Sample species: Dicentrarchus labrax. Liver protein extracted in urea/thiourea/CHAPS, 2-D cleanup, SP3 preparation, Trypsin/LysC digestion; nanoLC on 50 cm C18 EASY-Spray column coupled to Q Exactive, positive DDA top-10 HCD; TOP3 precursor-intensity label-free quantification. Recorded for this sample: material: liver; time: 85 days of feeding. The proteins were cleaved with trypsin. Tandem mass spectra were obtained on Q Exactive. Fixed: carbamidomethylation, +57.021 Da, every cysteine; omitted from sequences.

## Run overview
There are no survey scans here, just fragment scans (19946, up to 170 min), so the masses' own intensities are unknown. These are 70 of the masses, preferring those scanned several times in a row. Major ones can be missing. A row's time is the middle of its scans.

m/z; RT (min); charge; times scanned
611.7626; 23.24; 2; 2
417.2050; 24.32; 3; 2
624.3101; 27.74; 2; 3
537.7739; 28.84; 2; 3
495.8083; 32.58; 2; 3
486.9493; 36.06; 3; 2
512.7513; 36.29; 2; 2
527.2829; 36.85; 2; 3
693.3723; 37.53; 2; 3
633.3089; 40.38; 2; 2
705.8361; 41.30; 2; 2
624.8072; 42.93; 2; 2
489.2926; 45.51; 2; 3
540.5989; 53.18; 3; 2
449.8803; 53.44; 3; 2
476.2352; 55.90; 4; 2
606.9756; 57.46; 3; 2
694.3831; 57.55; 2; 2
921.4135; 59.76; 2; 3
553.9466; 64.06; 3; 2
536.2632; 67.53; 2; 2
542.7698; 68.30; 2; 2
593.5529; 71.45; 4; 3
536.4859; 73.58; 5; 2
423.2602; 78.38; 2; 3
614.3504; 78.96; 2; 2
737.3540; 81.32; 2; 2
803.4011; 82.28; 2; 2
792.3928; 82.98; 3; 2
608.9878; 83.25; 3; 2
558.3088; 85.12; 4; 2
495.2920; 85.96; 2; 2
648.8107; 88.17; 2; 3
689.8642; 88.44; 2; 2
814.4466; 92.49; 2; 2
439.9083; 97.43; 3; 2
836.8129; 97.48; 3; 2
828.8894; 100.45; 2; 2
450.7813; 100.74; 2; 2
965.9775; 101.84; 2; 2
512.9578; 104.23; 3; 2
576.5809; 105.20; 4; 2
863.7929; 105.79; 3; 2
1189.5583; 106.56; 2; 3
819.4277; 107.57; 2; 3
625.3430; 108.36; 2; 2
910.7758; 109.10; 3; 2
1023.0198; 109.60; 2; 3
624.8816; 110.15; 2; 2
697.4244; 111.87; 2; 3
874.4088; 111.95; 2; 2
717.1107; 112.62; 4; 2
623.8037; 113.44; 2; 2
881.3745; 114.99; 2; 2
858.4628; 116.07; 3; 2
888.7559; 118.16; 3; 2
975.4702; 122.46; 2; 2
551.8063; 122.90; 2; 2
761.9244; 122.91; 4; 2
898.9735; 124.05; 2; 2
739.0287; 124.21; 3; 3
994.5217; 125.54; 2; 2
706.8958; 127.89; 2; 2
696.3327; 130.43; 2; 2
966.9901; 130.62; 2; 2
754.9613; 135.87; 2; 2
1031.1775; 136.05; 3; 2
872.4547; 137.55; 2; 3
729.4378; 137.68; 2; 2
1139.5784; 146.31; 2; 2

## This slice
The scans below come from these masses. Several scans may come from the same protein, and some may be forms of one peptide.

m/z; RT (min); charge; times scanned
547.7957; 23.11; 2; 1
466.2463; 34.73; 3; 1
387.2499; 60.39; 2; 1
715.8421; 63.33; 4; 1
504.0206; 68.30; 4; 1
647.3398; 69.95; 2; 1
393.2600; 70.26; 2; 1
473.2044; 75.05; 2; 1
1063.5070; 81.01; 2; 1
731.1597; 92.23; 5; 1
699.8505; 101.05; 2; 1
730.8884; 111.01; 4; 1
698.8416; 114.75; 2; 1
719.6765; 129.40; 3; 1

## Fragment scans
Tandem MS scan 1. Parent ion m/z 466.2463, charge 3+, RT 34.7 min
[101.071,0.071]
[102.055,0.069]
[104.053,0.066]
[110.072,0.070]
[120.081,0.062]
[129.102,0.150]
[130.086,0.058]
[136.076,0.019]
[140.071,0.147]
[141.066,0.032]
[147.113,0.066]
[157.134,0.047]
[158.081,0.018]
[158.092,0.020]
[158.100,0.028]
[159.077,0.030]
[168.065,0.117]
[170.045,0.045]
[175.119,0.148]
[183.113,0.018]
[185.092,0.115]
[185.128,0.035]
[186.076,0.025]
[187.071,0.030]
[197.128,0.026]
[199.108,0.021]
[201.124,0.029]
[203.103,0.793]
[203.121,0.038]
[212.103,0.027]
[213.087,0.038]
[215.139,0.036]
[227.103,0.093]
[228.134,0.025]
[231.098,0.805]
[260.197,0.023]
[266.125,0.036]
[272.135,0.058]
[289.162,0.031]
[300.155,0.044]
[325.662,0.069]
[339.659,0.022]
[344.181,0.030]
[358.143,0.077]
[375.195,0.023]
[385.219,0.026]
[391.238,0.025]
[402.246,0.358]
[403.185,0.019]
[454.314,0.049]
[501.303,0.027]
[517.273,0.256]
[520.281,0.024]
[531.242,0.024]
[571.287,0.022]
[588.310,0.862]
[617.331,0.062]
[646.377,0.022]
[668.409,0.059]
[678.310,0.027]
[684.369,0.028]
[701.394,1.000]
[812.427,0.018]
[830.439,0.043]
Labelled peaks: 147.11 is y1+; 260.20 is y2+; 391.24 is y3+; 520.28 is y4+; 617.33 is y5+; 266.13 is b3+; 403.19 is b4+; 531.24 is b5+; 678.31 is b6+; 339.66 is b6++; 129.10 is y1-H2O+; 130.09 is y1-NH3+; 101.07 is a2+; 102.06 is Imm-E; 104.05 is Imm-M; 110.07 is Imm-H; 120.08 is Imm-F
Proposed peptide: AGHHQFVPEMIK with an M+3 precursor, 90%
Protein: Leucine rich pentatricopeptide repeat containing (lrpprc, A0A8C4NXJ6)

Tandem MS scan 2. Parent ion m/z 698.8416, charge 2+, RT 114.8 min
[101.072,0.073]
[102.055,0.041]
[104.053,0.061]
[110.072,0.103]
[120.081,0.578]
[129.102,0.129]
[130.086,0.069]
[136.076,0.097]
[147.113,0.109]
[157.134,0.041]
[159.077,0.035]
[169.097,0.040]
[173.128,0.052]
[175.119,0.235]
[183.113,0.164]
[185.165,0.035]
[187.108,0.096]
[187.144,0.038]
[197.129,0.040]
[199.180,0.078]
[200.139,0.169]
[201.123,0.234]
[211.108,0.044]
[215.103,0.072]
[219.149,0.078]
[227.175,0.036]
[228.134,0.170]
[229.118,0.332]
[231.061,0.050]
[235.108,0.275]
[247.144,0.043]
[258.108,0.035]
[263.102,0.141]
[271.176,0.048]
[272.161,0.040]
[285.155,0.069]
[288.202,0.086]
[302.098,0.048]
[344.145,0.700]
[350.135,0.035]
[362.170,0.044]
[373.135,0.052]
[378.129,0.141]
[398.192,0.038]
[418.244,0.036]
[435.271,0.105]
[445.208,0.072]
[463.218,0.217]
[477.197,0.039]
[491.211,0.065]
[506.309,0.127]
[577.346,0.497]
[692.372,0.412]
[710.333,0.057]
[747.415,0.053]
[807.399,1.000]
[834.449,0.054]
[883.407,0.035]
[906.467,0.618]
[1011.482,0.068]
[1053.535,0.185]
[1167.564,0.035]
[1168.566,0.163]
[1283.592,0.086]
Labelled peaks: none made
Proposed peptide: unknown

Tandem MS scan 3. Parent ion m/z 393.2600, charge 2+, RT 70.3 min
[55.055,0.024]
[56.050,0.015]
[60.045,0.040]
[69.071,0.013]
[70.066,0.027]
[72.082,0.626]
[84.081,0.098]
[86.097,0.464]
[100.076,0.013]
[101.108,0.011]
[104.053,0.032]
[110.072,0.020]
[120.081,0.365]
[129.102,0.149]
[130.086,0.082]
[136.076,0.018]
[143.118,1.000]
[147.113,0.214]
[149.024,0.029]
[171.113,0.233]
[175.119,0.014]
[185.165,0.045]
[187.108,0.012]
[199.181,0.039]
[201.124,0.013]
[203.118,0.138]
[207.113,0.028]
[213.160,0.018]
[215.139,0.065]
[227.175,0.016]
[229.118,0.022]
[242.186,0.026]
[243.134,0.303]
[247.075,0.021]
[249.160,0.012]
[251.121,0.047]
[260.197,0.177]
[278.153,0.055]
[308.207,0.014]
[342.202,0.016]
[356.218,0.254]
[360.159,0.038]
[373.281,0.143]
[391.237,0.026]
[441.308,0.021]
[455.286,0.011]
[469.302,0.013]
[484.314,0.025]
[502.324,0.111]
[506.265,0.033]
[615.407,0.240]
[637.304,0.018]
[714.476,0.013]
Labelled peaks: 147.11 is y1+; 260.20 is y2+; 373.28 is y3+; 502.32 is y4+; 615.41 is y5+; 308.21 is y5++; 714.48 is y6+; 171.11 is b2+; 129.10 is y1-H2O+; 130.09 is y1-NH3+; 242.19 is y2-H2O+; 484.31 is y4-H2O+; 143.12 is a2+; 185.17 is int(VI-CO); 199.18 is int(LL-CO); 213.16 is int(VI); 215.14 is int(IE-CO); 227.18 is int(LL); 243.13 is int(IE); 342.20 is int(VIE); 356.22 is int(IEL); 455.29 is int(VIEL); 469.30 is int(IELL); 72.08 is Imm-V; 84.08 is Imm-K-NH3; 86.10 is Imm-L/I; 101.11 is Imm-K
Proposed peptide: AVIELLK, 98%
Protein: Alpha-N-acetylglucosaminidase (naglu, A0A8C4HXA3)

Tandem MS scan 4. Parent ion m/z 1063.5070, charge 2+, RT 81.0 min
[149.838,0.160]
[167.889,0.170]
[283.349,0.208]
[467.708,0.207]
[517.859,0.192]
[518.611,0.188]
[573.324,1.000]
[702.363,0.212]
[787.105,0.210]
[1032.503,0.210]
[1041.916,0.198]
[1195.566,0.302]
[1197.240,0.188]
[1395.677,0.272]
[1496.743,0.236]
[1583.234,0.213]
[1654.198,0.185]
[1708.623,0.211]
Labelled peaks: 573.32 is y5+; 702.36 is y6+; 1032.50 is y9+; 1195.57 is y10+; 1395.68 is y12+; 1496.74 is y13+
Proposed peptide: SSAQGAQTSIYCAVEPSLEK, 90%
Protein: Retinol dehydrogenase 12 (RDH12, E6ZJA7)

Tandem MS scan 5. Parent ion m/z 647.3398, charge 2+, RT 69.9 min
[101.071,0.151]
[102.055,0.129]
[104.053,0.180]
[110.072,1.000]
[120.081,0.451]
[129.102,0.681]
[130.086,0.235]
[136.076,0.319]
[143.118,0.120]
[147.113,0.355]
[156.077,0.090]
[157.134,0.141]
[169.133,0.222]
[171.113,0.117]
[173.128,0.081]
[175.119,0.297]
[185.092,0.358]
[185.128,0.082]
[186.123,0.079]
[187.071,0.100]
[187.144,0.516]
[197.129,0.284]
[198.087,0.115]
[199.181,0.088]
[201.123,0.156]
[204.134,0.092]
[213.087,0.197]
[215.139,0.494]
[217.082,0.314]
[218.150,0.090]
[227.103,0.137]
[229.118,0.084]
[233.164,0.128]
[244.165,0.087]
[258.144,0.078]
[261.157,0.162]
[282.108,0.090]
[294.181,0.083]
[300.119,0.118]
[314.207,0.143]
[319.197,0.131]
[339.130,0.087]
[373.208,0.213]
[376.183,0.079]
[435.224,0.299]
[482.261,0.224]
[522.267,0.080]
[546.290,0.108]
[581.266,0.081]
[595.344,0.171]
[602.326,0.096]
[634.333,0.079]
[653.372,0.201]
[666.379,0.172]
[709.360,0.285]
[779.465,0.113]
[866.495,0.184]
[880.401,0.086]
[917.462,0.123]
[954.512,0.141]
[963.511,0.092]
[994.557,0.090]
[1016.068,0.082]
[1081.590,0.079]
Labelled peaks: 147.11 is y1+; 218.15 is y2+; 319.20 is y3+; 482.26 is y4+; 595.34 is y5+; 666.38 is y6+; 779.47 is y7+; 866.50 is y8+; 994.56 is y10+; 1081.59 is y11+; 213.09 is b2+; 300.12 is b3+; 129.10 is y1-H2O+; 130.09 is y1-NH3+; 201.12 is y2-NH3+; 282.11 is b3-H2O+; 339.13 is b4-H2O+; 185.09 is a2+; 136.08 is Imm-Y
Proposed peptide: DPSGASIALYTAK, 99%
Protein: Tyrosine-protein phosphatase non-receptor type 9 (ptpn9a, A0A8C4IFK7)

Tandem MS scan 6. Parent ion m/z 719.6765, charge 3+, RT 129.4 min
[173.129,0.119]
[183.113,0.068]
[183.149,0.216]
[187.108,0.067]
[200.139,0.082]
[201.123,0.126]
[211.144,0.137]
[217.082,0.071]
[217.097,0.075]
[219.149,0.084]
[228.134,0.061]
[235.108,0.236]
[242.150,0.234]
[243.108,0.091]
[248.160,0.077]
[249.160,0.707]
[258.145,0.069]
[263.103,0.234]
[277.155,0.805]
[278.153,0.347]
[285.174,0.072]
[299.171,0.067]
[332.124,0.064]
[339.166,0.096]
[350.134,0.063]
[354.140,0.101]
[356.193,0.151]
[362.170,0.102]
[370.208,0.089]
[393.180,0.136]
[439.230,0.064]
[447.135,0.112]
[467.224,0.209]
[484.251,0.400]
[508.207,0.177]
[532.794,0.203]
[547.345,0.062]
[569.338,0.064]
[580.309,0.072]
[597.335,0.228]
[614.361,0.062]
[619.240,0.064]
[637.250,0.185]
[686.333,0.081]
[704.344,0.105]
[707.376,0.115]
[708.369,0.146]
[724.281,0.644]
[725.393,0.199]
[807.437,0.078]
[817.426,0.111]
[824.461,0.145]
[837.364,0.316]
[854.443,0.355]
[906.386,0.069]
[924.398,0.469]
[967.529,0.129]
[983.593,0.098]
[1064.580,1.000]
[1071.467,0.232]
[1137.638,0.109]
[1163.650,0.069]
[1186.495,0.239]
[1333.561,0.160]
Labelled peaks: 278.15 is y2+; 393.18 is y3+; 508.21 is y4+; 637.25 is y5+; 724.28 is y6+; 837.36 is y7+; 924.40 is y8+; 1071.47 is y9+; 1186.50 is y10+; 1333.56 is y11+; 242.15 is b2+; 370.21 is b3+; 484.25 is b4+; 597.34 is b5+; 725.39 is b6+; 824.46 is b7+; 619.24 is y5-H2O+; 906.39 is y8-H2O+; 467.22 is b4-NH3+; 580.31 is b5-NH3+; 708.37 is b6-NH3+; 807.44 is b7-NH3+; 569.34 is a5+; 173.13 is int(SL-CO); 183.11 is int(SL-H2O); 200.14 is int(NL-CO); 201.12 is int(SL); 217.08 is int(SE); 217.10 is int(FS-H2O); 228.13 is int(NL); 235.11 is int(FS); 243.11 is int(QN); 263.10 is int(FD); 332.12 is int(DFS-H2O); 350.13 is int(DFS); 356.19 is int(QNL); 362.17 is int(VFD); 447.14 is int(SEDD)
Proposed peptide: IQQNLQVFDFSLSEDDMK, 99%
Protein: alcohol dehydrogenase (NADP(+)) (akr1a1a, A0A8P4KB92)

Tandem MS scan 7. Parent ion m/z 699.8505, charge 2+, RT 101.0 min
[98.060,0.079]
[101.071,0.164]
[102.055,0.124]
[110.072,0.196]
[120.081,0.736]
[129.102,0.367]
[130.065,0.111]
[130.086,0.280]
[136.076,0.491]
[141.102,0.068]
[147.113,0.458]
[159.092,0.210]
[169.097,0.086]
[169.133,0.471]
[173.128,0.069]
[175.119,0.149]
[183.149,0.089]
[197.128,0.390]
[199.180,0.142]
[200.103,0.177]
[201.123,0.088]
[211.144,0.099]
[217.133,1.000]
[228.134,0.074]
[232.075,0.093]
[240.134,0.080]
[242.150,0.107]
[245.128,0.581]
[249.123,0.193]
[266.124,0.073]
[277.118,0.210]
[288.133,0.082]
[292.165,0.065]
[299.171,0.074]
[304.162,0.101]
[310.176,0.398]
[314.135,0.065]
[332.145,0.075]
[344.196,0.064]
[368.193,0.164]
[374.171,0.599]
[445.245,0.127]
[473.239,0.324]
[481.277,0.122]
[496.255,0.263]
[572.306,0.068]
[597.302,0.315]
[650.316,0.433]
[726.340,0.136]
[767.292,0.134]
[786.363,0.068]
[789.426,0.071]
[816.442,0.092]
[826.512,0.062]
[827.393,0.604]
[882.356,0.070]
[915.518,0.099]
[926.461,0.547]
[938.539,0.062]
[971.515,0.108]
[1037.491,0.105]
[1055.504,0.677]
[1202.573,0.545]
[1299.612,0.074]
Labelled peaks: 147.11 is y1+; 310.18 is y2+; 496.26 is y3+; 597.30 is y4+; 726.34 is y5+; 827.39 is y6+; 926.46 is y7+; 1055.50 is y8+; 1202.57 is y9+; 650.32 is y10++; 197.13 is b2+; 344.20 is b3+; 473.24 is b4+; 572.31 is b5+; 129.10 is y1-H2O+; 130.09 is y1-NH3+; 292.17 is y2-H2O+; 1037.49 is y8-H2O+; 169.13 is a2+; 445.25 is a4+; 173.13 is int(VT-CO); 201.12 is int(VT); 217.13 is int(PF-CO); 245.13 is int(PF); 249.12 is int(FE-CO); 277.12 is int(FE); 288.13 is int(TW); 314.14 is int(TET-H2O); 332.15 is int(TET); 374.17 is int(PFE); 102.06 is Imm-E; 120.08 is Imm-F; 136.08 is Imm-Y; 159.09 is Imm-W
Proposed peptide: VPFEVTETWYK, 99%
Protein: Leucine rich pentatricopeptide repeat containing (lrpprc, A0A8C4NXJ6)

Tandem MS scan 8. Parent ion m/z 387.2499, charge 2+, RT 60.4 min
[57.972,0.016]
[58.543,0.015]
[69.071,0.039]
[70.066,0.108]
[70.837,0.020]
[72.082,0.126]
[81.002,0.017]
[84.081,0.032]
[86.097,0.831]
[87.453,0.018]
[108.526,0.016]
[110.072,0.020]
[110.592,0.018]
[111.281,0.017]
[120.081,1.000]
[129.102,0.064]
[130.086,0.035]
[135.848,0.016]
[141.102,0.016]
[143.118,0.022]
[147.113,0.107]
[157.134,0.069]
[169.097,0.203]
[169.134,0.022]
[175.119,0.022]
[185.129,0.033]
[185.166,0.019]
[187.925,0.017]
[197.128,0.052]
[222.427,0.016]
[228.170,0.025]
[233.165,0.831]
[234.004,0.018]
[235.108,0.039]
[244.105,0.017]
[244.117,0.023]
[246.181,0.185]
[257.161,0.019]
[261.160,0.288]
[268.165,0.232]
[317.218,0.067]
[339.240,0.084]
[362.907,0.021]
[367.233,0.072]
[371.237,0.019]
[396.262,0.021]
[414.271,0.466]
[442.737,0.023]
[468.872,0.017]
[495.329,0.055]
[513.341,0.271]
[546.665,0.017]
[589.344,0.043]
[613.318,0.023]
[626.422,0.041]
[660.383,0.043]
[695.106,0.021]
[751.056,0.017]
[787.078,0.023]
Labelled peaks: 147.11 is y1+; 246.18 is y2+; 317.22 is y3+; 414.27 is y4+; 513.34 is y5+; 626.42 is y6+; 261.16 is b2+; 129.10 is y1-H2O+; 130.09 is y1-NH3+; 228.17 is y2-H2O+; 396.26 is y4-H2O+; 233.17 is a2+; 141.10 is int(PA-CO); 169.10 is int(PA); 169.13 is int(VP-CO); 197.13 is int(VP); 268.17 is int(VPA); 367.23 is int(VPAV); 70.07 is Imm-P; 72.08 is Imm-V; 84.08 is Imm-K-NH3; 86.10 is Imm-L/I; 120.08 is Imm-F
Proposed peptide: FIVPAVK, 99%
Protein: alcohol dehydrogenase (NADP(+)) (akr1a1a, A0A8P4KB92)

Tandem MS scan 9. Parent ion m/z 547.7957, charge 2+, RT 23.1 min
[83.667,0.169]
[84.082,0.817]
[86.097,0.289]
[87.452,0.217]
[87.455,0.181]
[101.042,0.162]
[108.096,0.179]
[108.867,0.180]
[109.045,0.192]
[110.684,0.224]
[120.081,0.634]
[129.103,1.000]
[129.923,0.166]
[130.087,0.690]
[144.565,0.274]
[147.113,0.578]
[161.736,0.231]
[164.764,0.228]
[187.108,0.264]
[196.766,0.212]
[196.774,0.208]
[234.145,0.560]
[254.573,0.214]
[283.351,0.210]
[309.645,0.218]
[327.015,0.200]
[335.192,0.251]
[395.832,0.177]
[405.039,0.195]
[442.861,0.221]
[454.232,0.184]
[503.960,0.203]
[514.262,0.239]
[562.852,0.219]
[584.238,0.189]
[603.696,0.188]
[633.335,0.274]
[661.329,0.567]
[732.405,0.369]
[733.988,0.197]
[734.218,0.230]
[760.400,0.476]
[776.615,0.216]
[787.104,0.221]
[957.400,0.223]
Labelled peaks: 147.11 is y1+; 234.15 is y2+; 335.19 is y3+; 514.26 is b4+; 661.33 is b5+; 760.40 is b6+; 129.10 is y1-H2O+; 130.09 is y1-NH3+; 633.34 is a5+; 732.41 is a6+; 84.08 is Imm-K-NH3; 120.08 is Imm-F
Proposed peptide: REEVFVTSK, 99%
Protein: alcohol dehydrogenase (NADP(+)) (akr1a1a, A0A8P4KB92)

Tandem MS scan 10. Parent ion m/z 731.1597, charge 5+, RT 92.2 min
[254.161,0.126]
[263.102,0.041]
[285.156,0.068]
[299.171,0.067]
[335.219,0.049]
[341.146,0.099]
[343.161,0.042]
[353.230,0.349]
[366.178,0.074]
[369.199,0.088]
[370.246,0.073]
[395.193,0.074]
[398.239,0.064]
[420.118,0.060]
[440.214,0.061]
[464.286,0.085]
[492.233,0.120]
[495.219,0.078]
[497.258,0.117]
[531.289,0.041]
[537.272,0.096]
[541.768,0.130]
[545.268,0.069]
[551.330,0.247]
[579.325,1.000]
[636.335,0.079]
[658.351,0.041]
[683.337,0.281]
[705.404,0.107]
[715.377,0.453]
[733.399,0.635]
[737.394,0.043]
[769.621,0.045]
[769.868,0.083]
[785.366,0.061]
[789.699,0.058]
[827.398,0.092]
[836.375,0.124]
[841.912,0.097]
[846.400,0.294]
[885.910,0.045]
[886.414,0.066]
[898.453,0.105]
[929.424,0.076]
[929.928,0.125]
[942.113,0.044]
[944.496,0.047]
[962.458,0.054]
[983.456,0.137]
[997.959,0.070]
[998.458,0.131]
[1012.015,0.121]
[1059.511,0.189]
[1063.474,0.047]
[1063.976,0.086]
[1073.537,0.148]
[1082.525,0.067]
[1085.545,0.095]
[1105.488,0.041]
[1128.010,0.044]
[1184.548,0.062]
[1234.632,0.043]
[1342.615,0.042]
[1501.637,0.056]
Labelled peaks: 369.20 is y3+; 497.26 is y4+; 683.34 is y5+; 846.40 is y6+; 983.46 is y7+; 492.23 is y7++; 1082.53 is y8+; 541.77 is y8++; 1501.64 is y12+; 836.38 is y14++; 885.91 is y15++; 929.42 is y16++; 997.96 is y17++; 1063.47 is y18++; 789.70 is y20+++; 827.40 is y21+++; 254.16 is b2+; 353.23 is b3+; 579.33 is b5+; 733.40 is b7+; 944.50 is b9+; 1073.54 is b10+; 537.27 is b10++; 335.22 is b3-H2O+; 551.33 is a5+; 705.40 is a7+; 341.15 is int(PNE); 343.16 is int(NEV); 366.18 is int(PGPN); 420.12 is int(CGSD); 440.21 is int(PNEV); 495.22 is int(PGPNE); 886.41 is y15++ M+1; 929.93 is y16++ M+1; 998.46 is y17++ M+1; 1063.98 is y18++ M+1
Proposed peptide: RPVPEPGPNEVLLQMHSVGICGSDVHYWQHGR, 99%
Protein: Sorbitol dehydrogenase (sord, A0A8P4G1G2)

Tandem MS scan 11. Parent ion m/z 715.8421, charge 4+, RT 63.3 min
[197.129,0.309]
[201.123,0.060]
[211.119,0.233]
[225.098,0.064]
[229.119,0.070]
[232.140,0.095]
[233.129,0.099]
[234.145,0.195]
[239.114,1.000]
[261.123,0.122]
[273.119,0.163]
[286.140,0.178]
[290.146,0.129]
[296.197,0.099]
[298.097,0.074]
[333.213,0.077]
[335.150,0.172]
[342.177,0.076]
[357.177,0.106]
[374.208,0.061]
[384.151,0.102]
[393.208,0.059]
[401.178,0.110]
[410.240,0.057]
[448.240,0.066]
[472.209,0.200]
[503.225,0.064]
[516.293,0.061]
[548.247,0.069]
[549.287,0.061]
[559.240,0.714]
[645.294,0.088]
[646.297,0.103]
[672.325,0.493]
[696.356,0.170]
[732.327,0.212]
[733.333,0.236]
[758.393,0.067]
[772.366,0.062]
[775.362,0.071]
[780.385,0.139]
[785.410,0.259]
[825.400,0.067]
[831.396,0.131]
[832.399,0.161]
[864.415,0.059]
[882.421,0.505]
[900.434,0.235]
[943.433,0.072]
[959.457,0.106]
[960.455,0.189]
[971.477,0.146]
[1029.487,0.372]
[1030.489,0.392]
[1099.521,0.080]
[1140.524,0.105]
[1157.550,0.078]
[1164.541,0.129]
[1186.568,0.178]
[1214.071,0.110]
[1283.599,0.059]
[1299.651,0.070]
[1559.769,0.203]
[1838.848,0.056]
Labelled peaks: 335.15 is y2+; 472.21 is y3+; 559.24 is y4+; 672.33 is y5+; 785.41 is y6+; 393.21 is y6++; 900.43 is y7+; 971.48 is y8+; 1099.52 is y9+; 1186.57 is y10+; 1299.65 is y11+; 1559.77 is y13+; 780.39 is y13++; 239.11 is b2+; 1164.54 is b10+; 882.42 is y7-H2O+; 1838.85 is y15-H2O+; 516.29 is b5-H2O+; 758.39 is b7-H2O+; 1283.60 is b11-H2O+; 772.37 is b13-H2O++; 1029.49 is b18-H2O++; 211.12 is a2+; 197.13 is int(PV); 201.12 is int(LS); 225.10 is int(SH); 229.12 is int(VE); 233.13 is int(PY-CO); 261.12 is int(PY); 296.20 is int(PVV); 298.10 is int(CH); 342.18 is int(VNQ); 357.18 is int(QVE); 374.21 is int(PYL); 410.24 is int(PVVN)
Proposed peptide: HTPVVNQVECHPYLSQADLLSHCR, 90%
Protein: alcohol dehydrogenase (NADP(+)) (akr1a1a, A0A8P4KB92)

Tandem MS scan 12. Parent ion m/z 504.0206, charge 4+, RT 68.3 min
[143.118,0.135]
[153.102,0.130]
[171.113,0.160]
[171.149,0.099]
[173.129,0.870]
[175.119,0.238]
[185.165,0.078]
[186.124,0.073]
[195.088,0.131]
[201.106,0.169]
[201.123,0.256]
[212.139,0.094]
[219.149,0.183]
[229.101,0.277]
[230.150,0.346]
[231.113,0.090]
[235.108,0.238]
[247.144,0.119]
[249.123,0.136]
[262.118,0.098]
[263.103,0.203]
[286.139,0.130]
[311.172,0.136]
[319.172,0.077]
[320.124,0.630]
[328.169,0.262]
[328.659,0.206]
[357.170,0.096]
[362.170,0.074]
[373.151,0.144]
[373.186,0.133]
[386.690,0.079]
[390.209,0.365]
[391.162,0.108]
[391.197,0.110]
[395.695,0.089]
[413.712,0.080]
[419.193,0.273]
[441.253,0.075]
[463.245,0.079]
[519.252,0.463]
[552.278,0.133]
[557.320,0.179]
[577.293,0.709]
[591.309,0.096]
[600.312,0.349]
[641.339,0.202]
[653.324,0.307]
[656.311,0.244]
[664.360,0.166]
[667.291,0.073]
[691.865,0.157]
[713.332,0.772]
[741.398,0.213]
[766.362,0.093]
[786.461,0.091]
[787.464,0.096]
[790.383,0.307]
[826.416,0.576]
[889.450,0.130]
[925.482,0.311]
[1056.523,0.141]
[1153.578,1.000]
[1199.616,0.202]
Labelled peaks: 175.12 is y1+; 319.17 is y3+; 390.21 is y4+; 519.25 is y5+; 656.31 is y6+; 328.66 is y6++; 713.33 is y7+; 357.17 is y7++; 826.42 is y8+; 413.71 is y8++; 925.48 is y9+; 463.25 is y9++; 1056.52 is y10+; 1153.58 is y11+; 577.29 is y11++; 641.34 is y12++; 691.87 is y13++; 741.40 is y14++; 171.11 is b2+; 286.14 is b3+; 373.19 is y4-NH3+; 153.10 is b2-H2O+; 143.12 is a2+; 173.13 is int(VT-CO); 195.09 is int(GH); 201.11 is int(PM-CO); 201.12 is int(VT); 212.14 is int(TK-H2O); 219.15 is int(FV-CO); 229.10 is int(PM); 230.15 is int(TK); 235.11 is int(DF-CO); 247.14 is int(FV); 263.10 is int(DF); 320.12 is int(GDF); 328.17 is int(PMV); 362.17 is int(DFV); 419.19 is int(GDFV); 441.25 is int(PMVL)
Proposed peptide: IGDFVVTKPMVLGHEASGR, 99%
Protein: Sorbitol dehydrogenase (sord, A0A8P4G1G2)

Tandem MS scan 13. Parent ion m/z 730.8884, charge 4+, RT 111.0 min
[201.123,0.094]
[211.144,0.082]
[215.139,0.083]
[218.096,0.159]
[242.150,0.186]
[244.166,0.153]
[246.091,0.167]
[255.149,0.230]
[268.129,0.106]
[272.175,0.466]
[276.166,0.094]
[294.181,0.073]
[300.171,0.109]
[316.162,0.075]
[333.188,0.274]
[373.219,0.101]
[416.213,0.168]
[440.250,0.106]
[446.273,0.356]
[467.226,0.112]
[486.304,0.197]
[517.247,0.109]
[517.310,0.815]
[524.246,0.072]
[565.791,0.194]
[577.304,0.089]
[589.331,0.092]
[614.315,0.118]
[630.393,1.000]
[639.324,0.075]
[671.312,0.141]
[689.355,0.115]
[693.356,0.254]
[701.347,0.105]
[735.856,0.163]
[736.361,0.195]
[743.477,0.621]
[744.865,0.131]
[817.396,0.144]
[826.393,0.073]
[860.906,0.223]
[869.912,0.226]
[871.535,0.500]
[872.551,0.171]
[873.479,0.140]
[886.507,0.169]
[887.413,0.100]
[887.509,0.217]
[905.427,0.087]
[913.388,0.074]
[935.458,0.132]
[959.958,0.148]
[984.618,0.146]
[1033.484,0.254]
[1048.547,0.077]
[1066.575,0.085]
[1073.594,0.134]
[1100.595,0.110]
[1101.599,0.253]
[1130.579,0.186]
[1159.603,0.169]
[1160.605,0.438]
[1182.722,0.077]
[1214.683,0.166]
Labelled peaks: 276.17 is y2+; 333.19 is y3+; 446.27 is y4+; 517.31 is y5+; 630.39 is y6+; 743.48 is y7+; 871.54 is y8+; 984.62 is y9+; 1182.72 is y11+; 201.12 is b2+; 467.23 is b4+; 524.25 is b5+; 671.31 is b6+; 905.43 is b8+; 1033.48 is b9+; 517.25 is b9++; 701.35 is b13++; 744.87 is b14++; 826.39 is b15++; 869.91 is b16++; 316.16 is y3-NH3+; 887.41 is b8-H2O+; 735.86 is b14-H2O++; 817.40 is b15-H2O++; 860.91 is b16-H2O++; 959.96 is b18-H2O++; 215.14 is int(TL); 242.15 is int(LQ); 440.25 is int(PTLQ); 736.36 is b14-H2O++ M+1
Proposed peptide: TVEHGFPHQPSALSYSPTLQLLAIGTR, 99%
Protein: LLGL scribble cell polarity complex component 2 (llgl2, A0A8C4EP46)

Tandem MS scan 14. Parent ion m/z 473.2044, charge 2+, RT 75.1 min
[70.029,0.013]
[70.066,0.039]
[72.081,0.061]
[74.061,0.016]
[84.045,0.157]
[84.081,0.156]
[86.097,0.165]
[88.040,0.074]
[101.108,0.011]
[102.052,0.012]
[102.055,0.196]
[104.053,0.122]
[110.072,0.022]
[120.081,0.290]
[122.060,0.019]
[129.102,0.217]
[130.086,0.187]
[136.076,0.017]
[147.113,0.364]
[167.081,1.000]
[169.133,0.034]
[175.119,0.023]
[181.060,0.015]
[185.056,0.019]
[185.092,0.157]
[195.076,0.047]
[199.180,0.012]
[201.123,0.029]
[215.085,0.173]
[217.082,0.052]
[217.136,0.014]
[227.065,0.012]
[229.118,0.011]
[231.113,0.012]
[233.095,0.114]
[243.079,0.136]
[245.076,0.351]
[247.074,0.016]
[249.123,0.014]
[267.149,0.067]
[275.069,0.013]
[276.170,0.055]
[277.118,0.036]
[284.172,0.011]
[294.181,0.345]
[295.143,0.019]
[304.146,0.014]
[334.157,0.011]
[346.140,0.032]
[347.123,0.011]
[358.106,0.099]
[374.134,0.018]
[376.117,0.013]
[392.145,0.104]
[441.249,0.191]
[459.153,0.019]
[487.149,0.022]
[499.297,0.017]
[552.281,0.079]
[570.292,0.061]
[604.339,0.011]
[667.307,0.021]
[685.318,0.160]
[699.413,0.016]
Labelled peaks: 147.11 is y1+; 294.18 is y2+; 441.25 is y3+; 570.29 is y4+; 685.32 is y5+; 376.12 is b3+; 129.10 is y1-H2O+; 130.09 is y1-NH3+; 276.17 is y2-H2O+; 552.28 is y4-H2O+; 667.31 is y5-H2O+; 334.16 is y5-H2O++; 243.08 is b2-H2O+; 358.11 is b3-H2O+; 487.15 is b4-H2O+; 102.06 is a1+; 233.10 is a2+; 217.08 is int(DE-CO); 227.07 is int(DE-H2O); 245.08 is int(DE); 247.07 is int(MD); 249.12 is int(EF-CO); 267.15 is int(FF-CO); 277.12 is int(EF); 295.14 is int(FF); 374.13 is int(DEF-H2O); 392.15 is int(DEF); 84.05 is Imm-E-H2O; 84.08 is Imm-K-NH3; 88.04 is Imm-D; 101.11 is Imm-K; 104.05 is Imm-M; 120.08 is Imm-F
Proposed peptide: EMDEFFK, 99%
Protein: Sorbitol dehydrogenase (sord, A0A8P4G1G2)

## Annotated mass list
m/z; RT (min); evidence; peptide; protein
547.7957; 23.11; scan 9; REEVFVTSK; akr1a1a
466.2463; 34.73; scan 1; AGHHQFVPEMIK with an M+3 precursor; lrpprc
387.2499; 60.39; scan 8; FIVPAVK; akr1a1a
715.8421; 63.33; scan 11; HTPVVNQVECHPYLSQADLLSHCR; akr1a1a
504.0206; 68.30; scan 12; IGDFVVTKPMVLGHEASGR; sord
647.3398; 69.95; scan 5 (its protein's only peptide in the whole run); DPSGASIALYTAK; ptpn9a (rests on one peptide)
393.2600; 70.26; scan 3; AVIELLK; naglu
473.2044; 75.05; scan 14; EMDEFFK; sord
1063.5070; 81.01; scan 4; SSAQGAQTSIYCAVEPSLEK; RDH12
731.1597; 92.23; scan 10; RPVPEPGPNEVLLQMHSVGICGSDVHYWQHGR; sord
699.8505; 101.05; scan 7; VPFEVTETWYK; lrpprc
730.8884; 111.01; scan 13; TVEHGFPHQPSALSYSPTLQLLAIGTR; llgl2
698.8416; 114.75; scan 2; not assigned; -
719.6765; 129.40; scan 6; IQQNLQVFDFSLSEDDMK; akr1a1a

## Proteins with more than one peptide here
- Scans 1 and 7: 2 peptides of Leucine rich pentatricopeptide repeat containing (lrpprc, A0A8C4NXJ6). These scans cover residues 323-334 and 1016-1026 of its 1396 residues.
- Scans 6, 8, 9 and 11: 4 peptides of alcohol dehydrogenase (NADP(+)) (akr1a1a, A0A8P4KB92). These scans cover residues 75-83, 181-204, 273-290 and 301-307 of its 328 residues.
- Scans 10, 12 and 14: 3 peptides of Sorbitol dehydrogenase (sord, A0A8P4G1G2). These scans cover residues 21-71 and 97-103 of its 354 residues.